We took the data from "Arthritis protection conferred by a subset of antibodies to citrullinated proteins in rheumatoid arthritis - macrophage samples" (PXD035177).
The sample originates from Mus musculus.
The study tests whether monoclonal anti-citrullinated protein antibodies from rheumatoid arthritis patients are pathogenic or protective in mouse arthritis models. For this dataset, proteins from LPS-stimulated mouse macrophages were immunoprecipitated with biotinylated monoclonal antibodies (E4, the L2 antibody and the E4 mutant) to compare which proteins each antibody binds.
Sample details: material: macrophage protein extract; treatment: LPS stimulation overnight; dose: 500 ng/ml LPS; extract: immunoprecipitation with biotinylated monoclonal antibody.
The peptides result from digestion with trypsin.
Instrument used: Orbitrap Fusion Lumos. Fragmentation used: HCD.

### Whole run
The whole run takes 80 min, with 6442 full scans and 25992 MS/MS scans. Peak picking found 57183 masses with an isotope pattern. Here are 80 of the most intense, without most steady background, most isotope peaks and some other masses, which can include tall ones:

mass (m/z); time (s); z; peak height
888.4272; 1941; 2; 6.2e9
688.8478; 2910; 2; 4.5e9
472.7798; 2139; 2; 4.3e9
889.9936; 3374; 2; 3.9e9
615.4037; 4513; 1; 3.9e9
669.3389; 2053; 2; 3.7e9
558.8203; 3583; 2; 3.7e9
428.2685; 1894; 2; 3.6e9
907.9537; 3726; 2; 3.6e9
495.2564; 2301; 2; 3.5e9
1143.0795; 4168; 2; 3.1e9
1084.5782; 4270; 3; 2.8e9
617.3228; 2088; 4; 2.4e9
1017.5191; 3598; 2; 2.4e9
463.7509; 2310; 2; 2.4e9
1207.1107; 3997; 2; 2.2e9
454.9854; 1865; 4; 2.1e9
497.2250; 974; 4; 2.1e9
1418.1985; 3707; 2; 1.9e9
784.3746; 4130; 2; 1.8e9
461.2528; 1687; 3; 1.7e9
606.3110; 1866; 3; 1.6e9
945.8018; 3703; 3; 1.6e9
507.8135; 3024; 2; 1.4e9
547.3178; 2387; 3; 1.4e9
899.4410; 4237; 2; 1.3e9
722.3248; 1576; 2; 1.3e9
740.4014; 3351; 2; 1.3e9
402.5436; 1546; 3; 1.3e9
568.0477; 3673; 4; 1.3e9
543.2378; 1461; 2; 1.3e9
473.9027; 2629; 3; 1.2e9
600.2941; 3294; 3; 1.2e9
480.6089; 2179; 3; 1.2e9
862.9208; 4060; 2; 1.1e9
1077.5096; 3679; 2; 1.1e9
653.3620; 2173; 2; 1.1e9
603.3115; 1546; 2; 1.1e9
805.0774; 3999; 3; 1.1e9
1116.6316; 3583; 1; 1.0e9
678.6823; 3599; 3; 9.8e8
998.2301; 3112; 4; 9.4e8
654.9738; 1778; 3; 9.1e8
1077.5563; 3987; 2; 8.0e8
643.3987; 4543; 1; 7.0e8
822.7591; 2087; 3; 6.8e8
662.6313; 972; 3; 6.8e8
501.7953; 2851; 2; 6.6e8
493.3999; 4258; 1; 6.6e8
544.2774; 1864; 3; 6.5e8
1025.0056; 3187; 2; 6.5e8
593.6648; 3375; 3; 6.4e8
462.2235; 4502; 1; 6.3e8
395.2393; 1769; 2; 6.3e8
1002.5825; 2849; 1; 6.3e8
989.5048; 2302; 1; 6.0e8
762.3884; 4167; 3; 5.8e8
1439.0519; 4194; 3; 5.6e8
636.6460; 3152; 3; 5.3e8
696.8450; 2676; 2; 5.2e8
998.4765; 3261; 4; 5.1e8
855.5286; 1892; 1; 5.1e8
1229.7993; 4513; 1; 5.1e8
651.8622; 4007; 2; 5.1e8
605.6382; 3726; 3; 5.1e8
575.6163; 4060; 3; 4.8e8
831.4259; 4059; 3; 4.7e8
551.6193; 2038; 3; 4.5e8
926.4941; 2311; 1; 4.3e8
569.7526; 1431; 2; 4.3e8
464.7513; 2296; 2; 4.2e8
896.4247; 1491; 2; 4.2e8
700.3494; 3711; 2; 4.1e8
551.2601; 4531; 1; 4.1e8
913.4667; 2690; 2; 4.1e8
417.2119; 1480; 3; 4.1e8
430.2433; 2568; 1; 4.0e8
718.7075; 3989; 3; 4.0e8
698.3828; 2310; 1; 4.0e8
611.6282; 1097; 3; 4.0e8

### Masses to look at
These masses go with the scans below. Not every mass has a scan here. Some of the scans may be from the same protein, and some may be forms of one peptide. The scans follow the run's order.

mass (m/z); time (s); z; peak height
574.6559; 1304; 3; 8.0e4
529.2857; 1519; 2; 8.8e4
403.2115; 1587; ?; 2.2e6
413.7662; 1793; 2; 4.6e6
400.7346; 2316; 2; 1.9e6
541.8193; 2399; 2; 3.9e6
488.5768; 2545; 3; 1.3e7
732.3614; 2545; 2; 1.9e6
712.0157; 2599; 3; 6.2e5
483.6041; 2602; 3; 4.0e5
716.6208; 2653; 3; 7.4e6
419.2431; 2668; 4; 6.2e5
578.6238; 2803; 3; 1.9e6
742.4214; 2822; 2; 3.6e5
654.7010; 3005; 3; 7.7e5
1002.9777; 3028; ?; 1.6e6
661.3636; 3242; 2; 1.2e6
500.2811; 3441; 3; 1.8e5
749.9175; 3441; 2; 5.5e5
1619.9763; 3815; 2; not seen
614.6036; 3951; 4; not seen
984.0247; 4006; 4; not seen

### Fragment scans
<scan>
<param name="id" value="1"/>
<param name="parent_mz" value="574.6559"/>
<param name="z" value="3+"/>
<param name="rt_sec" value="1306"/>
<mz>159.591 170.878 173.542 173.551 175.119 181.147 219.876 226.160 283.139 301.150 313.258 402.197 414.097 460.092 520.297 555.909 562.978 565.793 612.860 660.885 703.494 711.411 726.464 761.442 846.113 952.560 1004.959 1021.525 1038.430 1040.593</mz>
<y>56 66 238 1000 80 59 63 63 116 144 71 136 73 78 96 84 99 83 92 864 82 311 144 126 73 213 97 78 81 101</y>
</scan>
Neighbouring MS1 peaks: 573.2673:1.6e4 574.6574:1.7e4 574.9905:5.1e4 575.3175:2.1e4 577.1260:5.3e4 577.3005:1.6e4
Annotated peaks: 175.119: y_1, 726.464: y_6, 952.560: y_8, 520.297: y_9 2+, 660.885: y_12 2+, 711.411: y_13 2+, 301.150: b_3, 402.197: b_4, 283.139: b_3-H2O
Putative IDs:
* NSVTPLASPEPTKKPR 0.90

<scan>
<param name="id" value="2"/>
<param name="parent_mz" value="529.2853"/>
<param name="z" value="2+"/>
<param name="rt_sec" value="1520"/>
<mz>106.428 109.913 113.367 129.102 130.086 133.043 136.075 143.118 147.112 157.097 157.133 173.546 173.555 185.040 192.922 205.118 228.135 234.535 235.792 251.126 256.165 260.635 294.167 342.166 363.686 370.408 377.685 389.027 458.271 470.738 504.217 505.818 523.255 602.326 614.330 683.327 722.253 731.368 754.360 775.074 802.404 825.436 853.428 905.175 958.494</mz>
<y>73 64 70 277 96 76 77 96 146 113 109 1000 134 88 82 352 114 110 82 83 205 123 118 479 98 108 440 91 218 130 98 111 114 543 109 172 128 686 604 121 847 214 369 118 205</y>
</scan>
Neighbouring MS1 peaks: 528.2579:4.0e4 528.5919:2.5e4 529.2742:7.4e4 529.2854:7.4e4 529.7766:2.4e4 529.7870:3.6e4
Annotated peaks: 458.271: y_4, 602.326: y_6, 731.368: y_7, 802.404: y_8, 958.494: y_10, 157.097: b_2, 256.165: b_3, 129.102: a_2, 228.135: int. GVA
Putative IDs:
* VGVAEGSPVSR 0.99

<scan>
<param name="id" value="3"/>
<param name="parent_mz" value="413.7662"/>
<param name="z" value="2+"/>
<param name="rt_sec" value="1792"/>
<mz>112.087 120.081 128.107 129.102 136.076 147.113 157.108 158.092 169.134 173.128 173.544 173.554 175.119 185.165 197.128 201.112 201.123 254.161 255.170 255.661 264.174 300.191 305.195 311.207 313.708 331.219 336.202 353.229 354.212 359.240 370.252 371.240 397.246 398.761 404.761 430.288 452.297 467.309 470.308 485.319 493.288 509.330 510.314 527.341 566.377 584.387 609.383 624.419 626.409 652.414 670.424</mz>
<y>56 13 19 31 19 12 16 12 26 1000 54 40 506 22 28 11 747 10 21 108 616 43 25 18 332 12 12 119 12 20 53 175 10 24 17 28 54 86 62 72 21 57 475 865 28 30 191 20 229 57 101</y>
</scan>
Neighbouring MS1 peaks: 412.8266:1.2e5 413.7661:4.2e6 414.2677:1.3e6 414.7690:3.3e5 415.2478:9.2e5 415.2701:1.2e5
Annotated peaks: 175.119: y_1, 331.219: y_2, 430.288: y_3, 527.341: y_4, 264.174: y_4 2+, 626.409: y_5, 313.708: y_5 2+, 370.252: y_6 2+, 201.123: b_2, 300.191: b_3, 397.246: b_4, 652.414: b_6, 157.108: y_1-H2O, 158.092: y_1-NH3, 509.330: y_4-H2O, 510.314: y_4-NH3, 255.661: y_4-NH3 2+, 609.383: y_5-NH3, 305.195: y_5-NH3 2+, 173.128: a_2, 624.419: a_6, 404.761: p-H2O 2+, 169.134: int. VP-CO, 197.128: int. VP, 353.229: int. PVR, 452.297: int. VPVR, 112.087: imm. R-NH3
Putative IDs:
* SIVPVRR 0.99

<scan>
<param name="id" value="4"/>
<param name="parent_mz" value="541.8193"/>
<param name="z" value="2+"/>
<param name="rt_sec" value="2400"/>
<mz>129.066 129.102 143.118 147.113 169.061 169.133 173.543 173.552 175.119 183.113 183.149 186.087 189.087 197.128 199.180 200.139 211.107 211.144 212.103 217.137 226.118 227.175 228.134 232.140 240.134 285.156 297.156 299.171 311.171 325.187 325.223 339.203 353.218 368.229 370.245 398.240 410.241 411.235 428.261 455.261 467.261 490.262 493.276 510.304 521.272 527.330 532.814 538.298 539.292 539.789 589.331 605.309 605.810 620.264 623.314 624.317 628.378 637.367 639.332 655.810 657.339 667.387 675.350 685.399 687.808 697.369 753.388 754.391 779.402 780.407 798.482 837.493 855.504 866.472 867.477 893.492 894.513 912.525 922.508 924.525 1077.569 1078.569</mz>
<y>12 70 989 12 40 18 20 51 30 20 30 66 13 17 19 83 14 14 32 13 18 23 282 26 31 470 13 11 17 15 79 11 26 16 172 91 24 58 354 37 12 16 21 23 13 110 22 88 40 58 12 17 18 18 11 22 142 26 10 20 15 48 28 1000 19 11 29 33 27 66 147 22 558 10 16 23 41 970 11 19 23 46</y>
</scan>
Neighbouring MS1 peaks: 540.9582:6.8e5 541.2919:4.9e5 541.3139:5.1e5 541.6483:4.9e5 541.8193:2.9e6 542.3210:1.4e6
Annotated peaks: 175.119: y_1, 628.378: y_5, 798.482: y_7, 186.087: b_2, 285.156: b_3, 455.261: b_5, 169.061: b_2-NH3, 532.814: p-H2O 2+
Putative IDs:
* QGVVALPKDR 0.75

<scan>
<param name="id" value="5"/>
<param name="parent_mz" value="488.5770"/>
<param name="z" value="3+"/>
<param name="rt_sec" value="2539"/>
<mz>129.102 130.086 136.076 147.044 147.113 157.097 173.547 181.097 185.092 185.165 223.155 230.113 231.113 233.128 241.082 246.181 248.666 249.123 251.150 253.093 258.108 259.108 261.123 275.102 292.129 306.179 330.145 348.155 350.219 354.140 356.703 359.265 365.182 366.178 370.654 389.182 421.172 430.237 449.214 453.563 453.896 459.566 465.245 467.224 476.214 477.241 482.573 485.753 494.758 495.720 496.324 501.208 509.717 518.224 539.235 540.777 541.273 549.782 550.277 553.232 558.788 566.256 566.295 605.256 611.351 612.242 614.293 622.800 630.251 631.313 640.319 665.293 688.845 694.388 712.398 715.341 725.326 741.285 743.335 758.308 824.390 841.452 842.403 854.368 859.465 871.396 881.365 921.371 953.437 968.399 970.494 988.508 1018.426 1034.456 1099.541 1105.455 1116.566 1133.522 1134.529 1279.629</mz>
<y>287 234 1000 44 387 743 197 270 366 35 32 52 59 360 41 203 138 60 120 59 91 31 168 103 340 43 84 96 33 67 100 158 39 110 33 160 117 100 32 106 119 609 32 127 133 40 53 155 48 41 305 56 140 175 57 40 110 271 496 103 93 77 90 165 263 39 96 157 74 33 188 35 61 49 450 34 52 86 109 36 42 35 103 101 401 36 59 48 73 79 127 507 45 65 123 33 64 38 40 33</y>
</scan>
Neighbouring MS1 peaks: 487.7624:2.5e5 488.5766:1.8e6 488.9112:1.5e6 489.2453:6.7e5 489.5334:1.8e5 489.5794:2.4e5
Annotated peaks: 147.113: y_1, 246.181: y_2, 359.265: y_3, 496.324: y_4, 248.666: y_4 2+, 611.351: y_5, 306.179: y_5 2+, 712.398: y_6, 356.703: y_6 2+, 859.465: y_7, 430.237: y_7 2+, 988.508: y_8, 494.758: y_8 2+, 1116.566: y_9, 558.788: y_9 2+, 1279.629: y_10, 640.319: y_10 2+, 688.845: y_11 2+, 459.566: y_11 3+, 185.092: b_2, 348.155: b_3, 476.214: b_4, 605.256: b_5, 968.399: b_8, 1105.455: b_9, 553.232: b_9 2+, 129.102: y_1-H2O, 130.086: y_1-NH3, 694.388: y_6-H2O, 841.452: y_7-H2O, 970.494: y_8-H2O, 485.753: y_8-H2O 2+, 1099.541: y_9-NH3, 549.782: y_9-H2O 2+, 550.277: y_9-NH3 2+, 631.313: y_10-H2O 2+, 330.145: b_3-H2O, 157.097: a_2, 482.573: p-H2O 3+, 223.155: int. HL-CO, 230.113: int. QE-CO, 231.113: int. FT-H2O, 233.128: int. PY-CO, 249.123: int. FT, 251.150: int. HL, 253.093: int. DH, 258.108: int. QE, 261.123: int. PY, 292.129: int. YQ, 350.219: int. HLV, 354.140: int. TDH, 366.178: int. DHL, 389.182: int. PYQ, 421.172: int. YQE, 465.245: int. DHLV, 467.224: int. TDHL, 501.208: int. FTDH, 518.224: int. PYQE, 665.293: int. PYQEF, 136.076: imm. Y
Putative IDs:
* SPYQEFTDHLVK 0.99

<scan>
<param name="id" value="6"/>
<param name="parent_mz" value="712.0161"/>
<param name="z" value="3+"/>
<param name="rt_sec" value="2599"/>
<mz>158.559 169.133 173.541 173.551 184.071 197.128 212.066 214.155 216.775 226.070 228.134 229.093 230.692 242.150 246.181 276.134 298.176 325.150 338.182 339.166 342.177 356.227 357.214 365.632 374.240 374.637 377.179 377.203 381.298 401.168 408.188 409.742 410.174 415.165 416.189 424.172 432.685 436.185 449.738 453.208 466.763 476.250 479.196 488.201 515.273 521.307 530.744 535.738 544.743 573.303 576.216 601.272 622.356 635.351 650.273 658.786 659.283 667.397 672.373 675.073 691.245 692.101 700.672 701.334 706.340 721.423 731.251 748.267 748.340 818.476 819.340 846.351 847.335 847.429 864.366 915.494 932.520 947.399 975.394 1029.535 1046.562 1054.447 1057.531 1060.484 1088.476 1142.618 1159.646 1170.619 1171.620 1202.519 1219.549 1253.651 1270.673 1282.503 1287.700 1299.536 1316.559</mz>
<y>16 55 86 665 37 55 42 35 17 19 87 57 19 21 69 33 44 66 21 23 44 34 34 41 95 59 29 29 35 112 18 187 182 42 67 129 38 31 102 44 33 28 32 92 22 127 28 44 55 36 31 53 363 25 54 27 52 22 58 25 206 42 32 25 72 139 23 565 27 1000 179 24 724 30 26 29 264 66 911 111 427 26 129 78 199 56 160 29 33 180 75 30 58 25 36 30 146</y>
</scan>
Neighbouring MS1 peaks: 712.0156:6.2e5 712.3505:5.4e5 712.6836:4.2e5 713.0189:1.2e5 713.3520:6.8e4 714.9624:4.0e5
Annotated peaks: 246.181: y_2, 374.240: y_3, 521.307: y_4, 622.356: y_5, 721.423: y_6, 818.476: y_7, 409.742: y_7 2+, 932.520: y_8, 466.763: y_8 2+, 1046.562: y_9, 1159.646: y_10, 1287.700: y_11, 416.189: b_4, 576.216: b_5, 691.245: b_6, 748.267: b_7, 374.637: b_7 2+, 847.335: b_8, 424.172: b_8 2+, 975.394: b_9, 488.201: b_9 2+, 1088.476: b_10, 544.743: b_10 2+, 1202.519: b_11, 1316.559: b_12, 658.786: b_12 2+, 356.227: y_3-H2O, 357.214: y_3-NH3, 915.494: y_8-NH3, 1029.535: y_9-NH3, 515.273: y_9-NH3 2+, 1142.618: y_10-NH3, 1270.673: y_11-NH3, 635.351: y_11-H2O 2+, 365.632: b_7-H2O 2+, 415.165: b_8-H2O 2+, 479.196: b_9-H2O 2+, 535.738: b_10-H2O 2+, 1299.536: b_12-NH3, 650.273: b_12-NH3 2+, 748.340: b_14-NH3 2+, 819.340: a_8, 947.399: a_9, 1060.484: a_10, 706.340: p-NH3 3+, 169.133: int. PV-CO, 197.128: int. PV, 214.155: int. QI-CO, 228.134: int. VQ, 229.093: int. NN, 242.150: int. QI, 276.134: int. FQ, 298.176: int. PVT, 342.177: int. INN, 377.179: int. TFQ, 476.250: int. VTFQ, 573.303: int. PVTFQ, 672.373: int. PVTFQV
Putative IDs:
* SRGDC(+57.02)DGVQINNPVTFQVK 0.99

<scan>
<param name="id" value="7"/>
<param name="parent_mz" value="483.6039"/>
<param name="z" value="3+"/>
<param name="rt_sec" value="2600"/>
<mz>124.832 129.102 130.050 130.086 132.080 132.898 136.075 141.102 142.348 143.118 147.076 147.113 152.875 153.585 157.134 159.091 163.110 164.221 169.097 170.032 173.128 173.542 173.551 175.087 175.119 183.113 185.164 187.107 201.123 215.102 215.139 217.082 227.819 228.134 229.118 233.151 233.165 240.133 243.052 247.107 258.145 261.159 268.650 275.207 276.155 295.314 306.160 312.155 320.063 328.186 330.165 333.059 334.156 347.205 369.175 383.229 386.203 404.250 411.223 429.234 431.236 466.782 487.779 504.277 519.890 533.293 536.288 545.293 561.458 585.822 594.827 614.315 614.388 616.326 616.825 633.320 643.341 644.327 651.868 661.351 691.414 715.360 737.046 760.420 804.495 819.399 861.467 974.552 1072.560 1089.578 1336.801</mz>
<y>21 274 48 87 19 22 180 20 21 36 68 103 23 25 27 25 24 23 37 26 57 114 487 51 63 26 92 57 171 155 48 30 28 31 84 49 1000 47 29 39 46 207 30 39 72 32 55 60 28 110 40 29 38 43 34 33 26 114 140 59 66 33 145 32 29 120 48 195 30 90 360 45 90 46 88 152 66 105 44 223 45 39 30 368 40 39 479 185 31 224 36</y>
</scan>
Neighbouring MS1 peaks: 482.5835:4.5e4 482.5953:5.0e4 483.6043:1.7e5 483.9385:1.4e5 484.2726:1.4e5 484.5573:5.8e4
Annotated peaks: 147.113: y_1, 276.155: y_2, 404.250: y_3, 533.293: y_4, 661.351: y_5, 760.420: y_6, 861.467: y_7, 431.236: y_7 2+, 974.552: y_8, 487.779: y_8 2+, 1089.578: y_9, 545.293: y_9 2+, 594.827: y_10 2+, 261.159: b_2, 129.102: y_1-H2O, 130.086: y_1-NH3, 258.145: y_2-H2O, 643.341: y_5-H2O, 644.327: y_5-NH3, 1072.560: y_9-NH3, 536.288: y_9-H2O 2+, 585.822: y_10-H2O 2+, 233.165: a_2, 173.128: int. TV-CO, 183.113: int. TV-H2O, 187.107: int. VD-CO, 201.123: int. TV, 215.102: int. VD, 215.139: int. LT, 228.134: int. VQ, 229.118: int. DL, 312.155: int. DLT-H2O, 328.186: int. IVD, 330.165: int. DLT, 386.203: int. QEK, 429.234: int. VDLT
Putative IDs:
* FIVDLTVQEKEK 0.99

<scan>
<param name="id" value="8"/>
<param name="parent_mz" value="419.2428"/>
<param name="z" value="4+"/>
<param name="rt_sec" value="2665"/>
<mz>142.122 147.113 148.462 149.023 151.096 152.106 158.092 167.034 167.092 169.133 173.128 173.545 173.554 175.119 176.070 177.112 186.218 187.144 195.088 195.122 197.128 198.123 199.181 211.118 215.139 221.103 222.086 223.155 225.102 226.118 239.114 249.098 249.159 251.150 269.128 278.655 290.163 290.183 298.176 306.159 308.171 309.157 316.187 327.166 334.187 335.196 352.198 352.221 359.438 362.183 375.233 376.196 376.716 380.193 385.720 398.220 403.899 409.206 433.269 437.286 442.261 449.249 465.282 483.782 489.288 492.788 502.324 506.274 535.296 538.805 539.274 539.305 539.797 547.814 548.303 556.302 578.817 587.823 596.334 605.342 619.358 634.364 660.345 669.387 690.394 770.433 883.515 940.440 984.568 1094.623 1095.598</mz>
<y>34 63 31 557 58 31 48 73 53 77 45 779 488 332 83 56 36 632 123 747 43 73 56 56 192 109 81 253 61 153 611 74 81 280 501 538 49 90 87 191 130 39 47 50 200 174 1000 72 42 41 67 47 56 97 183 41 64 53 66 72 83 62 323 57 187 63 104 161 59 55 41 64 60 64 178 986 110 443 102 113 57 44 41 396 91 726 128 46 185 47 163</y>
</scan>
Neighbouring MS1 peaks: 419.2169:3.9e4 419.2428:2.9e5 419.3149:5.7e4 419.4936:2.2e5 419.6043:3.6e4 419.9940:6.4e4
Annotated peaks: 175.119: y_1, 306.159: y_2, 556.302: y_4, 278.655: y_4 2+, 669.387: y_5, 335.196: y_5 2+, 770.433: y_6, 385.720: y_6 2+, 883.515: y_7, 442.261: y_7 2+, 984.568: y_8, 492.788: y_8 2+, 605.342: y_10 2+, 403.899: y_10 3+, 215.139: b_2, 352.198: b_3, 465.282: b_4, 690.394: b_6, 158.092: y_1-NH3, 539.274: y_4-NH3, 376.716: y_6-H2O 2+, 483.782: y_8-H2O 2+, 1094.623: y_9-H2O, 1095.598: y_9-NH3, 547.814: y_9-H2O 2+, 548.303: y_9-NH3 2+, 596.334: y_10-H2O 2+, 197.128: b_2-H2O, 334.187: b_3-H2O, 619.358: b_11-H2O 2+, 187.144: a_2, 437.286: a_4, 198.123: int. PQ-CO, 211.118: int. TH-CO, 221.103: int. TH-H2O, 223.155: int. HL-CO, 226.118: int. PQ, 239.114: int. TH, 251.150: int. HL, 298.176: int. TLT-H2O, 309.157: int. PQT-H2O, 316.187: int. TLT, 327.166: int. PQT, 449.249: int. THLP
Putative IDs:
* LTHLPQTLTIHLMR 0.99
Probable co-eluting peptide: VHIGQVIMSIR, charge 3, m/z 418.24; its peaks: 375.233: y_3, 506.274: y_4, 535.296: b_5, 634.364: b_6

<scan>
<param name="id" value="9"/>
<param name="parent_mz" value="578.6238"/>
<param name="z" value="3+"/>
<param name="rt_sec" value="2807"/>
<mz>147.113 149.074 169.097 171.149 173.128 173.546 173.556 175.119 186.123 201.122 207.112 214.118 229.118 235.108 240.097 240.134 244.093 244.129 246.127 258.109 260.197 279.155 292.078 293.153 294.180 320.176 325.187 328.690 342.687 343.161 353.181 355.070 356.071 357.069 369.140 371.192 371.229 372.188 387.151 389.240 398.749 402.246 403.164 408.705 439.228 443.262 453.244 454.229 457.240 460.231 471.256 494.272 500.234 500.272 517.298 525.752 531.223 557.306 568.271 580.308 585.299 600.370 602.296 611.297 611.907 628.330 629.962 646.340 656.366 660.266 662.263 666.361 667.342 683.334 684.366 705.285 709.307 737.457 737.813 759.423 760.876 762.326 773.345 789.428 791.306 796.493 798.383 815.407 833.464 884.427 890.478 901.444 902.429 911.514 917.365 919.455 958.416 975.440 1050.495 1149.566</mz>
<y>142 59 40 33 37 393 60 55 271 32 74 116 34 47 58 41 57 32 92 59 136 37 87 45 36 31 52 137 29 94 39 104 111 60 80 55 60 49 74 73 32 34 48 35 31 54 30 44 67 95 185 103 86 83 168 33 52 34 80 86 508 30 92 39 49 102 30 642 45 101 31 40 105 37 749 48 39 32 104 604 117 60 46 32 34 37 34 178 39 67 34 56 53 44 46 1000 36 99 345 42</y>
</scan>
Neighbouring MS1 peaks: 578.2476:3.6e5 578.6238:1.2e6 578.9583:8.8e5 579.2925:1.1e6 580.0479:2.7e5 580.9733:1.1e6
Annotated peaks: 147.113: y_1, 260.197: y_2, 389.240: y_3, 517.298: y_4, 646.340: y_5, 759.423: y_6, 919.455: y_7, 460.231: y_7 2+, 1050.495: y_8, 525.752: y_8 2+, 1149.566: y_9, 760.876: y_12 2+, 214.118: b_2, 457.240: b_4, 585.299: b_5, 293.153: b_5 2+, 684.366: b_6, 342.687: b_6 2+, 815.407: b_7, 975.440: b_8, 371.229: y_3-H2O, 500.272: y_4-NH3, 628.330: y_5-H2O, 901.444: y_7-H2O, 902.429: y_7-NH3, 325.187: b_3-NH3, 439.228: b_4-H2O, 568.271: b_5-NH3, 666.361: b_6-H2O, 667.342: b_6-NH3, 798.383: b_7-NH3, 958.416: b_8-NH3, 186.123: a_2, 557.306: a_5, 240.097: int. EQ-H2O, 244.093: int. DQ, 244.129: int. KD, 258.109: int. EQ, 292.078: int. MC(+57.02), 343.161: int. DQV, 353.181: int. IEQ-H2O, 369.140: int. EQE-H2O, 371.192: int. IEQ, 372.188: int. KDQ, 387.151: int. EQE, 403.164: int. C(+57.02)IE, 471.256: int. VKDQ, 500.234: int. IEQE, 531.223: int. C(+57.02)IEQ
Putative IDs:
* NVKDQVMC(+57.02)IEQEIK 0.99

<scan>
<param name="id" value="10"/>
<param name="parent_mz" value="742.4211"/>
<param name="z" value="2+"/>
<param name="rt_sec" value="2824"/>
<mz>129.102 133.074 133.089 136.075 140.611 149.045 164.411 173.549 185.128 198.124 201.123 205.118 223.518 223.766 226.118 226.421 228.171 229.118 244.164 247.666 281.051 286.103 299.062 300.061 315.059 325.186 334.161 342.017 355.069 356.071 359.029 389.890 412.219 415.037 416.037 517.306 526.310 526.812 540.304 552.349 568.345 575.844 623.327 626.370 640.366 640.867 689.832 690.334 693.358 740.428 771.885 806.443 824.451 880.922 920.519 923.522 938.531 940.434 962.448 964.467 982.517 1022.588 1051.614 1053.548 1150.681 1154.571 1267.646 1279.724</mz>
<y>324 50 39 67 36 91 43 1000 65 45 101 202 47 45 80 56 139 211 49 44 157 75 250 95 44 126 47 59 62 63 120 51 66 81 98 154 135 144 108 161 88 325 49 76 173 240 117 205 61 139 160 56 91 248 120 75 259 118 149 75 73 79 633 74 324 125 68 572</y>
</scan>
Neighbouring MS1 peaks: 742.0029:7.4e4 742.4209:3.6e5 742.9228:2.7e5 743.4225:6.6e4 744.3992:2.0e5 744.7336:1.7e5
Annotated peaks: none made
Putative IDs: unassigned

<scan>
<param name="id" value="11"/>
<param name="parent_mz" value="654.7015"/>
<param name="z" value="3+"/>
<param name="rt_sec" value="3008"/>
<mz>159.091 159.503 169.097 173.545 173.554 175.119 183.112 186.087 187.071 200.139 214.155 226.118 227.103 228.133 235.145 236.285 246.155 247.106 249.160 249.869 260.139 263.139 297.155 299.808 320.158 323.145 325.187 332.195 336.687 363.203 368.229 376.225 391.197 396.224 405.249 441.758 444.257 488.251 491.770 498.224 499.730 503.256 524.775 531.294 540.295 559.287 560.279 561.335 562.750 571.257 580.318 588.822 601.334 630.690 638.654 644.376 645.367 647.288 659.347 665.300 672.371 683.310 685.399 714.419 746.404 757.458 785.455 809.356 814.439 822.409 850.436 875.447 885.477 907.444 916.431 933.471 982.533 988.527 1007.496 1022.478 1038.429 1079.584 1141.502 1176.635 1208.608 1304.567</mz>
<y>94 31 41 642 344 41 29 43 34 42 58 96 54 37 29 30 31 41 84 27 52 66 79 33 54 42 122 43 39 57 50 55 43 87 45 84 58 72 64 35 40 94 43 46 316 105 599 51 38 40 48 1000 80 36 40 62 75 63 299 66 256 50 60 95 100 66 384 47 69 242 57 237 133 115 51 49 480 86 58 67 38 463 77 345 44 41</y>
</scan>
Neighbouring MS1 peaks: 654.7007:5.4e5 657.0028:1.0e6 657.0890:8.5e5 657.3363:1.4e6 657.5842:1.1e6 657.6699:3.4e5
Annotated peaks: none made
Putative IDs: not identified

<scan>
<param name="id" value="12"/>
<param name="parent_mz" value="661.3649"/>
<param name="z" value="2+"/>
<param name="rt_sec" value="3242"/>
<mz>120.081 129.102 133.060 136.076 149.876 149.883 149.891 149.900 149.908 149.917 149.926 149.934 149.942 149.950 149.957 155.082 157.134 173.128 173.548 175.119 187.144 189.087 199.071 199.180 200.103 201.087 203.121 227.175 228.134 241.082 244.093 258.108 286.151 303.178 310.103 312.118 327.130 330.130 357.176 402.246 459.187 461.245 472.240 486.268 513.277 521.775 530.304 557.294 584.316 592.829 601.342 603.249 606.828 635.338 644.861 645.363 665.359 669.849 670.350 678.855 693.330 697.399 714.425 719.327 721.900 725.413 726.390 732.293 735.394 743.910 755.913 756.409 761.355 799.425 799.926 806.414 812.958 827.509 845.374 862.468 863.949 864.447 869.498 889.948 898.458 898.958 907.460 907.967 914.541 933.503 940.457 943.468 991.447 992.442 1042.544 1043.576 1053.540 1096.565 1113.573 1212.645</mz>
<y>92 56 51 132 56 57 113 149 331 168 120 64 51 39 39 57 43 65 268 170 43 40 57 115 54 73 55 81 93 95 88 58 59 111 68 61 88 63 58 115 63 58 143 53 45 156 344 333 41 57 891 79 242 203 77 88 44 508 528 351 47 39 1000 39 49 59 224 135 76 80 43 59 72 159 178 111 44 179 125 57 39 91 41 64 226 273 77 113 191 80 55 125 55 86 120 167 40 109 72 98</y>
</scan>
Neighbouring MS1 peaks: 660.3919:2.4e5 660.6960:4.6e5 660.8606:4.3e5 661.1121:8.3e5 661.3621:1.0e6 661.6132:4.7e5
Annotated peaks: none made
Putative IDs: not identified

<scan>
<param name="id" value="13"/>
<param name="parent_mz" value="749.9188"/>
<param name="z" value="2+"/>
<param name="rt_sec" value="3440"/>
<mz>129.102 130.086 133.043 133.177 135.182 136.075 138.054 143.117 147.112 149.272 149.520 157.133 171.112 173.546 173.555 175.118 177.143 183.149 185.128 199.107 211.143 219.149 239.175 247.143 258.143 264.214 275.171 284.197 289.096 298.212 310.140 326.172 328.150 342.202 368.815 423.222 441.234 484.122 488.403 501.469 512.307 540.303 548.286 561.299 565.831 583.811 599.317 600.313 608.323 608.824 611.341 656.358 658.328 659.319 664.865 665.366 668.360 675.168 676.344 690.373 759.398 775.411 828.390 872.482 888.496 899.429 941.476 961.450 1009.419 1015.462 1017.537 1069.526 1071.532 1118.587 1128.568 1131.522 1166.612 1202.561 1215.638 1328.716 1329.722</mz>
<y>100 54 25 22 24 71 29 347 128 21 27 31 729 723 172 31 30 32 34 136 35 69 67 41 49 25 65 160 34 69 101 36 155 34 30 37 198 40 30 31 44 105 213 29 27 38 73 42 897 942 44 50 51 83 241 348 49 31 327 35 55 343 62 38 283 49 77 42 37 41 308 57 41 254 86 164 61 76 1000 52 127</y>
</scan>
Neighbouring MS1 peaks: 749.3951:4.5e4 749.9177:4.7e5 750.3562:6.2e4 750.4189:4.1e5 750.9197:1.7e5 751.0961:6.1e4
Annotated peaks: 147.112: y_1, 275.171: y_2, 548.286: y_4, 676.344: y_5, 775.411: y_6, 888.496: y_7, 1017.537: y_8, 1118.587: y_9, 1215.638: y_10, 608.323: y_10 2+, 1328.716: y_11, 664.865: y_11 2+, 171.112: b_2, 284.197: b_3, 611.341: b_6, 129.102: y_1-H2O, 130.086: y_1-NH3, 258.143: y_2-NH3, 659.319: y_5-NH3, 599.317: y_10-H2O 2+, 656.358: y_11-NH3 2+, 143.117: a_2, 183.149: int. LP-CO, 199.107: int. PT, 211.143: int. LP, 289.096: int. QC(+57.02), 310.140: int. PTE-H2O, 328.150: int. PTE, 342.202: int. ELV, 441.234: int. LPTE, 540.303: int. PTELV, 668.360: int. PTELVQ, 133.043: imm. C(cam), 608.824: y_10 2+ isotope, 665.366: y_11 2+ isotope
Putative IDs:
* AVLPTELVQC(+57.02)LQK 0.99

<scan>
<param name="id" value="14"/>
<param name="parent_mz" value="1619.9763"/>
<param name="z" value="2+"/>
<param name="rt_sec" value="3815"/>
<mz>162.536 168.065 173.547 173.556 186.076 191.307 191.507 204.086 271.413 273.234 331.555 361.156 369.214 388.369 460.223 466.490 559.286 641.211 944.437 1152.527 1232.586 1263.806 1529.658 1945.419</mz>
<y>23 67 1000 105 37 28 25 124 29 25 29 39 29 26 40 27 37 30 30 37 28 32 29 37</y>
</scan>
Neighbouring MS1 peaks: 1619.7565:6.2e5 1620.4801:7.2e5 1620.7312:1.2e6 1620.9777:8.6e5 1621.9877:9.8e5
Annotated peaks: none made
Putative IDs: not identified

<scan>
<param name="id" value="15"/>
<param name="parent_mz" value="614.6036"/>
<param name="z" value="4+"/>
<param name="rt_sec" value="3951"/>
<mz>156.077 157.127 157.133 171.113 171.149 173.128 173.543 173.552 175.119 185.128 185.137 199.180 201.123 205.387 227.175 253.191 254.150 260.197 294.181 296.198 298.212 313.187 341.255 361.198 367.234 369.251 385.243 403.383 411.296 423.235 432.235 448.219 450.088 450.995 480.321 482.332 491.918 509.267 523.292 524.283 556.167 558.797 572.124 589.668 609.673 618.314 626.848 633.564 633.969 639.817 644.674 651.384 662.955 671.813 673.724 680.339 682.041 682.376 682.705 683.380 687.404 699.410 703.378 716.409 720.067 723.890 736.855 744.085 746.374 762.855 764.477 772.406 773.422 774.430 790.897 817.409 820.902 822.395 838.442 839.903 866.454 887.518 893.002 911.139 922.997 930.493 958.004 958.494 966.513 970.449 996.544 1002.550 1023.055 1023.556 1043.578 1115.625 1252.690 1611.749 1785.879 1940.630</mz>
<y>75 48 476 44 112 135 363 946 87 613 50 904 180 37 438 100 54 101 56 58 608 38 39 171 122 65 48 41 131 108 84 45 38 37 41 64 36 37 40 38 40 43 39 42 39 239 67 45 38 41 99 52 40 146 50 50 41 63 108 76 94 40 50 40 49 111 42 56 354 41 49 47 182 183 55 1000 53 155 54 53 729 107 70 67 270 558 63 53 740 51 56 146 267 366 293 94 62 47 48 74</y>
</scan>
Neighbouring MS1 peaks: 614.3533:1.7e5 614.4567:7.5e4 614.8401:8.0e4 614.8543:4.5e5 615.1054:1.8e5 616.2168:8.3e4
Annotated peaks: 260.197: y_2, 687.404: y_6, 774.430: y_7, 887.518: y_8, 1002.550: y_9, 1115.625: y_10, 1252.690: y_11, 626.848: y_11 2+, 723.890: y_13 2+, 773.422: y_14 2+, 866.454: y_16 2+, 922.997: y_17 2+, 966.513: y_18 2+, 644.674: y_18 3+, 1023.055: y_19 2+, 682.376: y_19 3+, 720.067: y_20 3+, 227.175: b_2, 298.212: b_3, 411.296: b_4, 958.004: y_18-NH3 2+, 199.180: a_2, 385.243: int. ALLS, 682.705: y_19 3+ isotope, 1023.556: y_19 2+ isotope
Putative IDs:
* LLALLSLGEVGHHIDLSGQLELK 0.99

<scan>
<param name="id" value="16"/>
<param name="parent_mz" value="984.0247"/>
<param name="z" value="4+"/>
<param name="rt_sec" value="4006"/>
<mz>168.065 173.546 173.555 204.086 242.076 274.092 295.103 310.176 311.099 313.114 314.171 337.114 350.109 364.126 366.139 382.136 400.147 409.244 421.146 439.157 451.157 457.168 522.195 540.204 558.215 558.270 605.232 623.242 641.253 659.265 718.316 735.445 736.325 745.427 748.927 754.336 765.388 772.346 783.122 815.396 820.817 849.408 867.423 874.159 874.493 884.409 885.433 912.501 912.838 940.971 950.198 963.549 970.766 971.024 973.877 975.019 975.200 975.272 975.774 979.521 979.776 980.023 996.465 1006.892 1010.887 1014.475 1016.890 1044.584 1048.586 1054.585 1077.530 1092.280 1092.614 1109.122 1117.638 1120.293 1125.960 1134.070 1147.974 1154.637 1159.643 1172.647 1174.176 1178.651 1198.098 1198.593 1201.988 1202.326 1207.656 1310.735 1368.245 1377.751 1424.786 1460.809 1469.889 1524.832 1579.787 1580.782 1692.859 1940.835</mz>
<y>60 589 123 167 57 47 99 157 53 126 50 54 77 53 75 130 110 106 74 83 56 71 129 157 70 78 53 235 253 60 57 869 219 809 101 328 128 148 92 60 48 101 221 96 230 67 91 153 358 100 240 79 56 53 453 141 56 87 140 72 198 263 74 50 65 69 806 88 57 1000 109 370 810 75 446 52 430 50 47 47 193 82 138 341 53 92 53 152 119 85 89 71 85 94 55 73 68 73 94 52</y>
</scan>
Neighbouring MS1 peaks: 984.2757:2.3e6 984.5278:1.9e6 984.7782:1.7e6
Annotated peaks: 310.176: y_2, 409.244: y_3, 1469.889: y_12, 735.445: y_12 2+, 1117.638: y_19 2+, 745.427: y_19 3+, 1174.176: y_20 2+, 783.122: y_20 3+, 820.817: y_21 3+, 1310.735: y_22 2+, 874.159: y_22 3+, 1368.245: y_23 2+, 912.501: y_23 3+, 1424.786: y_24 2+, 950.198: y_24 3+, 973.877: y_25 3+, 1524.832: y_26 2+, 1016.890: y_26 3+, 1054.585: y_27 3+, 1092.280: y_28 3+, 1125.960: y_29 3+, 1159.643: y_30 3+, 1178.651: y_31 3+, 1207.656: y_32 3+, 242.076: b_3, 313.114: b_4, 400.147: b_5, 457.168: b_6, 558.215: b_7, 659.265: b_8, 772.346: b_9, 885.433: b_10, 1014.475: b_11, 1198.593: b_13, 1109.122: y_19-NH3 2+, 295.103: b_4-H2O, 382.136: b_5-H2O, 439.157: b_6-H2O, 540.204: b_7-H2O, 641.253: b_8-H2O, 754.336: b_9-H2O, 867.423: b_10-H2O, 996.465: b_11-H2O, 979.521: p-H2O 4+, 979.776: p-NH3 4+, 314.171: int. LEA, 874.493: y_22 3+ isotope, 912.838: y_23 3+ isotope, 980.023: p-NH3 4+ isotope, 1092.614: y_28 3+ isotope
Putative IDs:
* D(-18.01)GSASGTTLLEALDC(+57.02)ILPPTRPTDKPLRLPLQDVYK 0.45
* DGS(-18.01)ASGTTLLEALDC(+57.02)ILPPTRPTDKPLRLPLQDVYK 0.30
* DGSAS(-18.01)GTTLLEALDC(+57.02)ILPPTRPTDKPLRLPLQDVYK 0.10
The peaks do not settle the modification site.

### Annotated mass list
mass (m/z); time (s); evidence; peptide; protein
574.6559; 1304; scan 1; NSVTPLASPEPTKKPR; Pfkfb3
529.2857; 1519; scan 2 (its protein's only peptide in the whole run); VGVAEGSPVSR; Unc13d (rests on one peptide)
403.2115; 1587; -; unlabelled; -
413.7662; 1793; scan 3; SIVPVRR; Rps2
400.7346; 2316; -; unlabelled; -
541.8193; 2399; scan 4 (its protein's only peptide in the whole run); QGVVALPKDR (uncertain); Dym, if the peptide is right (rests on one peptide)
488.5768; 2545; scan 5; SPYQEFTDHLVK; Rps2
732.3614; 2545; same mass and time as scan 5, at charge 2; SPYQEFTDHLVK; Rps2
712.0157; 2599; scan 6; SRGDC(+57.02)DGVQINNPVTFQVK; Itgb2
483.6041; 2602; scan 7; FIVDLTVQEKEK; Eef1e1
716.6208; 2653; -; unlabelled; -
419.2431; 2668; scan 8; LTHLPQTLTIHLMR; Usp18
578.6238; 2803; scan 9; NVKDQVMC(+57.02)IEQEIK; Stat1
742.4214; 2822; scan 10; unlabelled; -
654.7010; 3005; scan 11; unlabelled; -
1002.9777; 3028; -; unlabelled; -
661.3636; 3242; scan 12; unlabelled; -
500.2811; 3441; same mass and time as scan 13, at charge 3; AVLPTELVQC(+57.02)LQK; Usp18
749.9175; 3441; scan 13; AVLPTELVQC(+57.02)LQK; Usp18
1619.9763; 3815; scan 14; unlabelled; -
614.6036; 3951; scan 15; LLALLSLGEVGHHIDLSGQLELK; Cand1
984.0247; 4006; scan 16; D(-18.01)GSASGTTLLEALDC(+57.02)ILPPTRPTDKPLRLPLQDVYK (site uncertain); Eef1a1

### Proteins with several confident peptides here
- Scans 3 and 5: 2 peptides of Small ribosomal subunit protein uS5 (Rps2, P25444). These scans cover residues 161-167 and 264-275 of its 293 residues.
- Scans 8 and 13: 2 peptides of Ubl carboxyl-terminal hydrolase 18 (Usp18, Q9WTV6). These scans cover residues 114-126 and 241-254 of its 368 residues.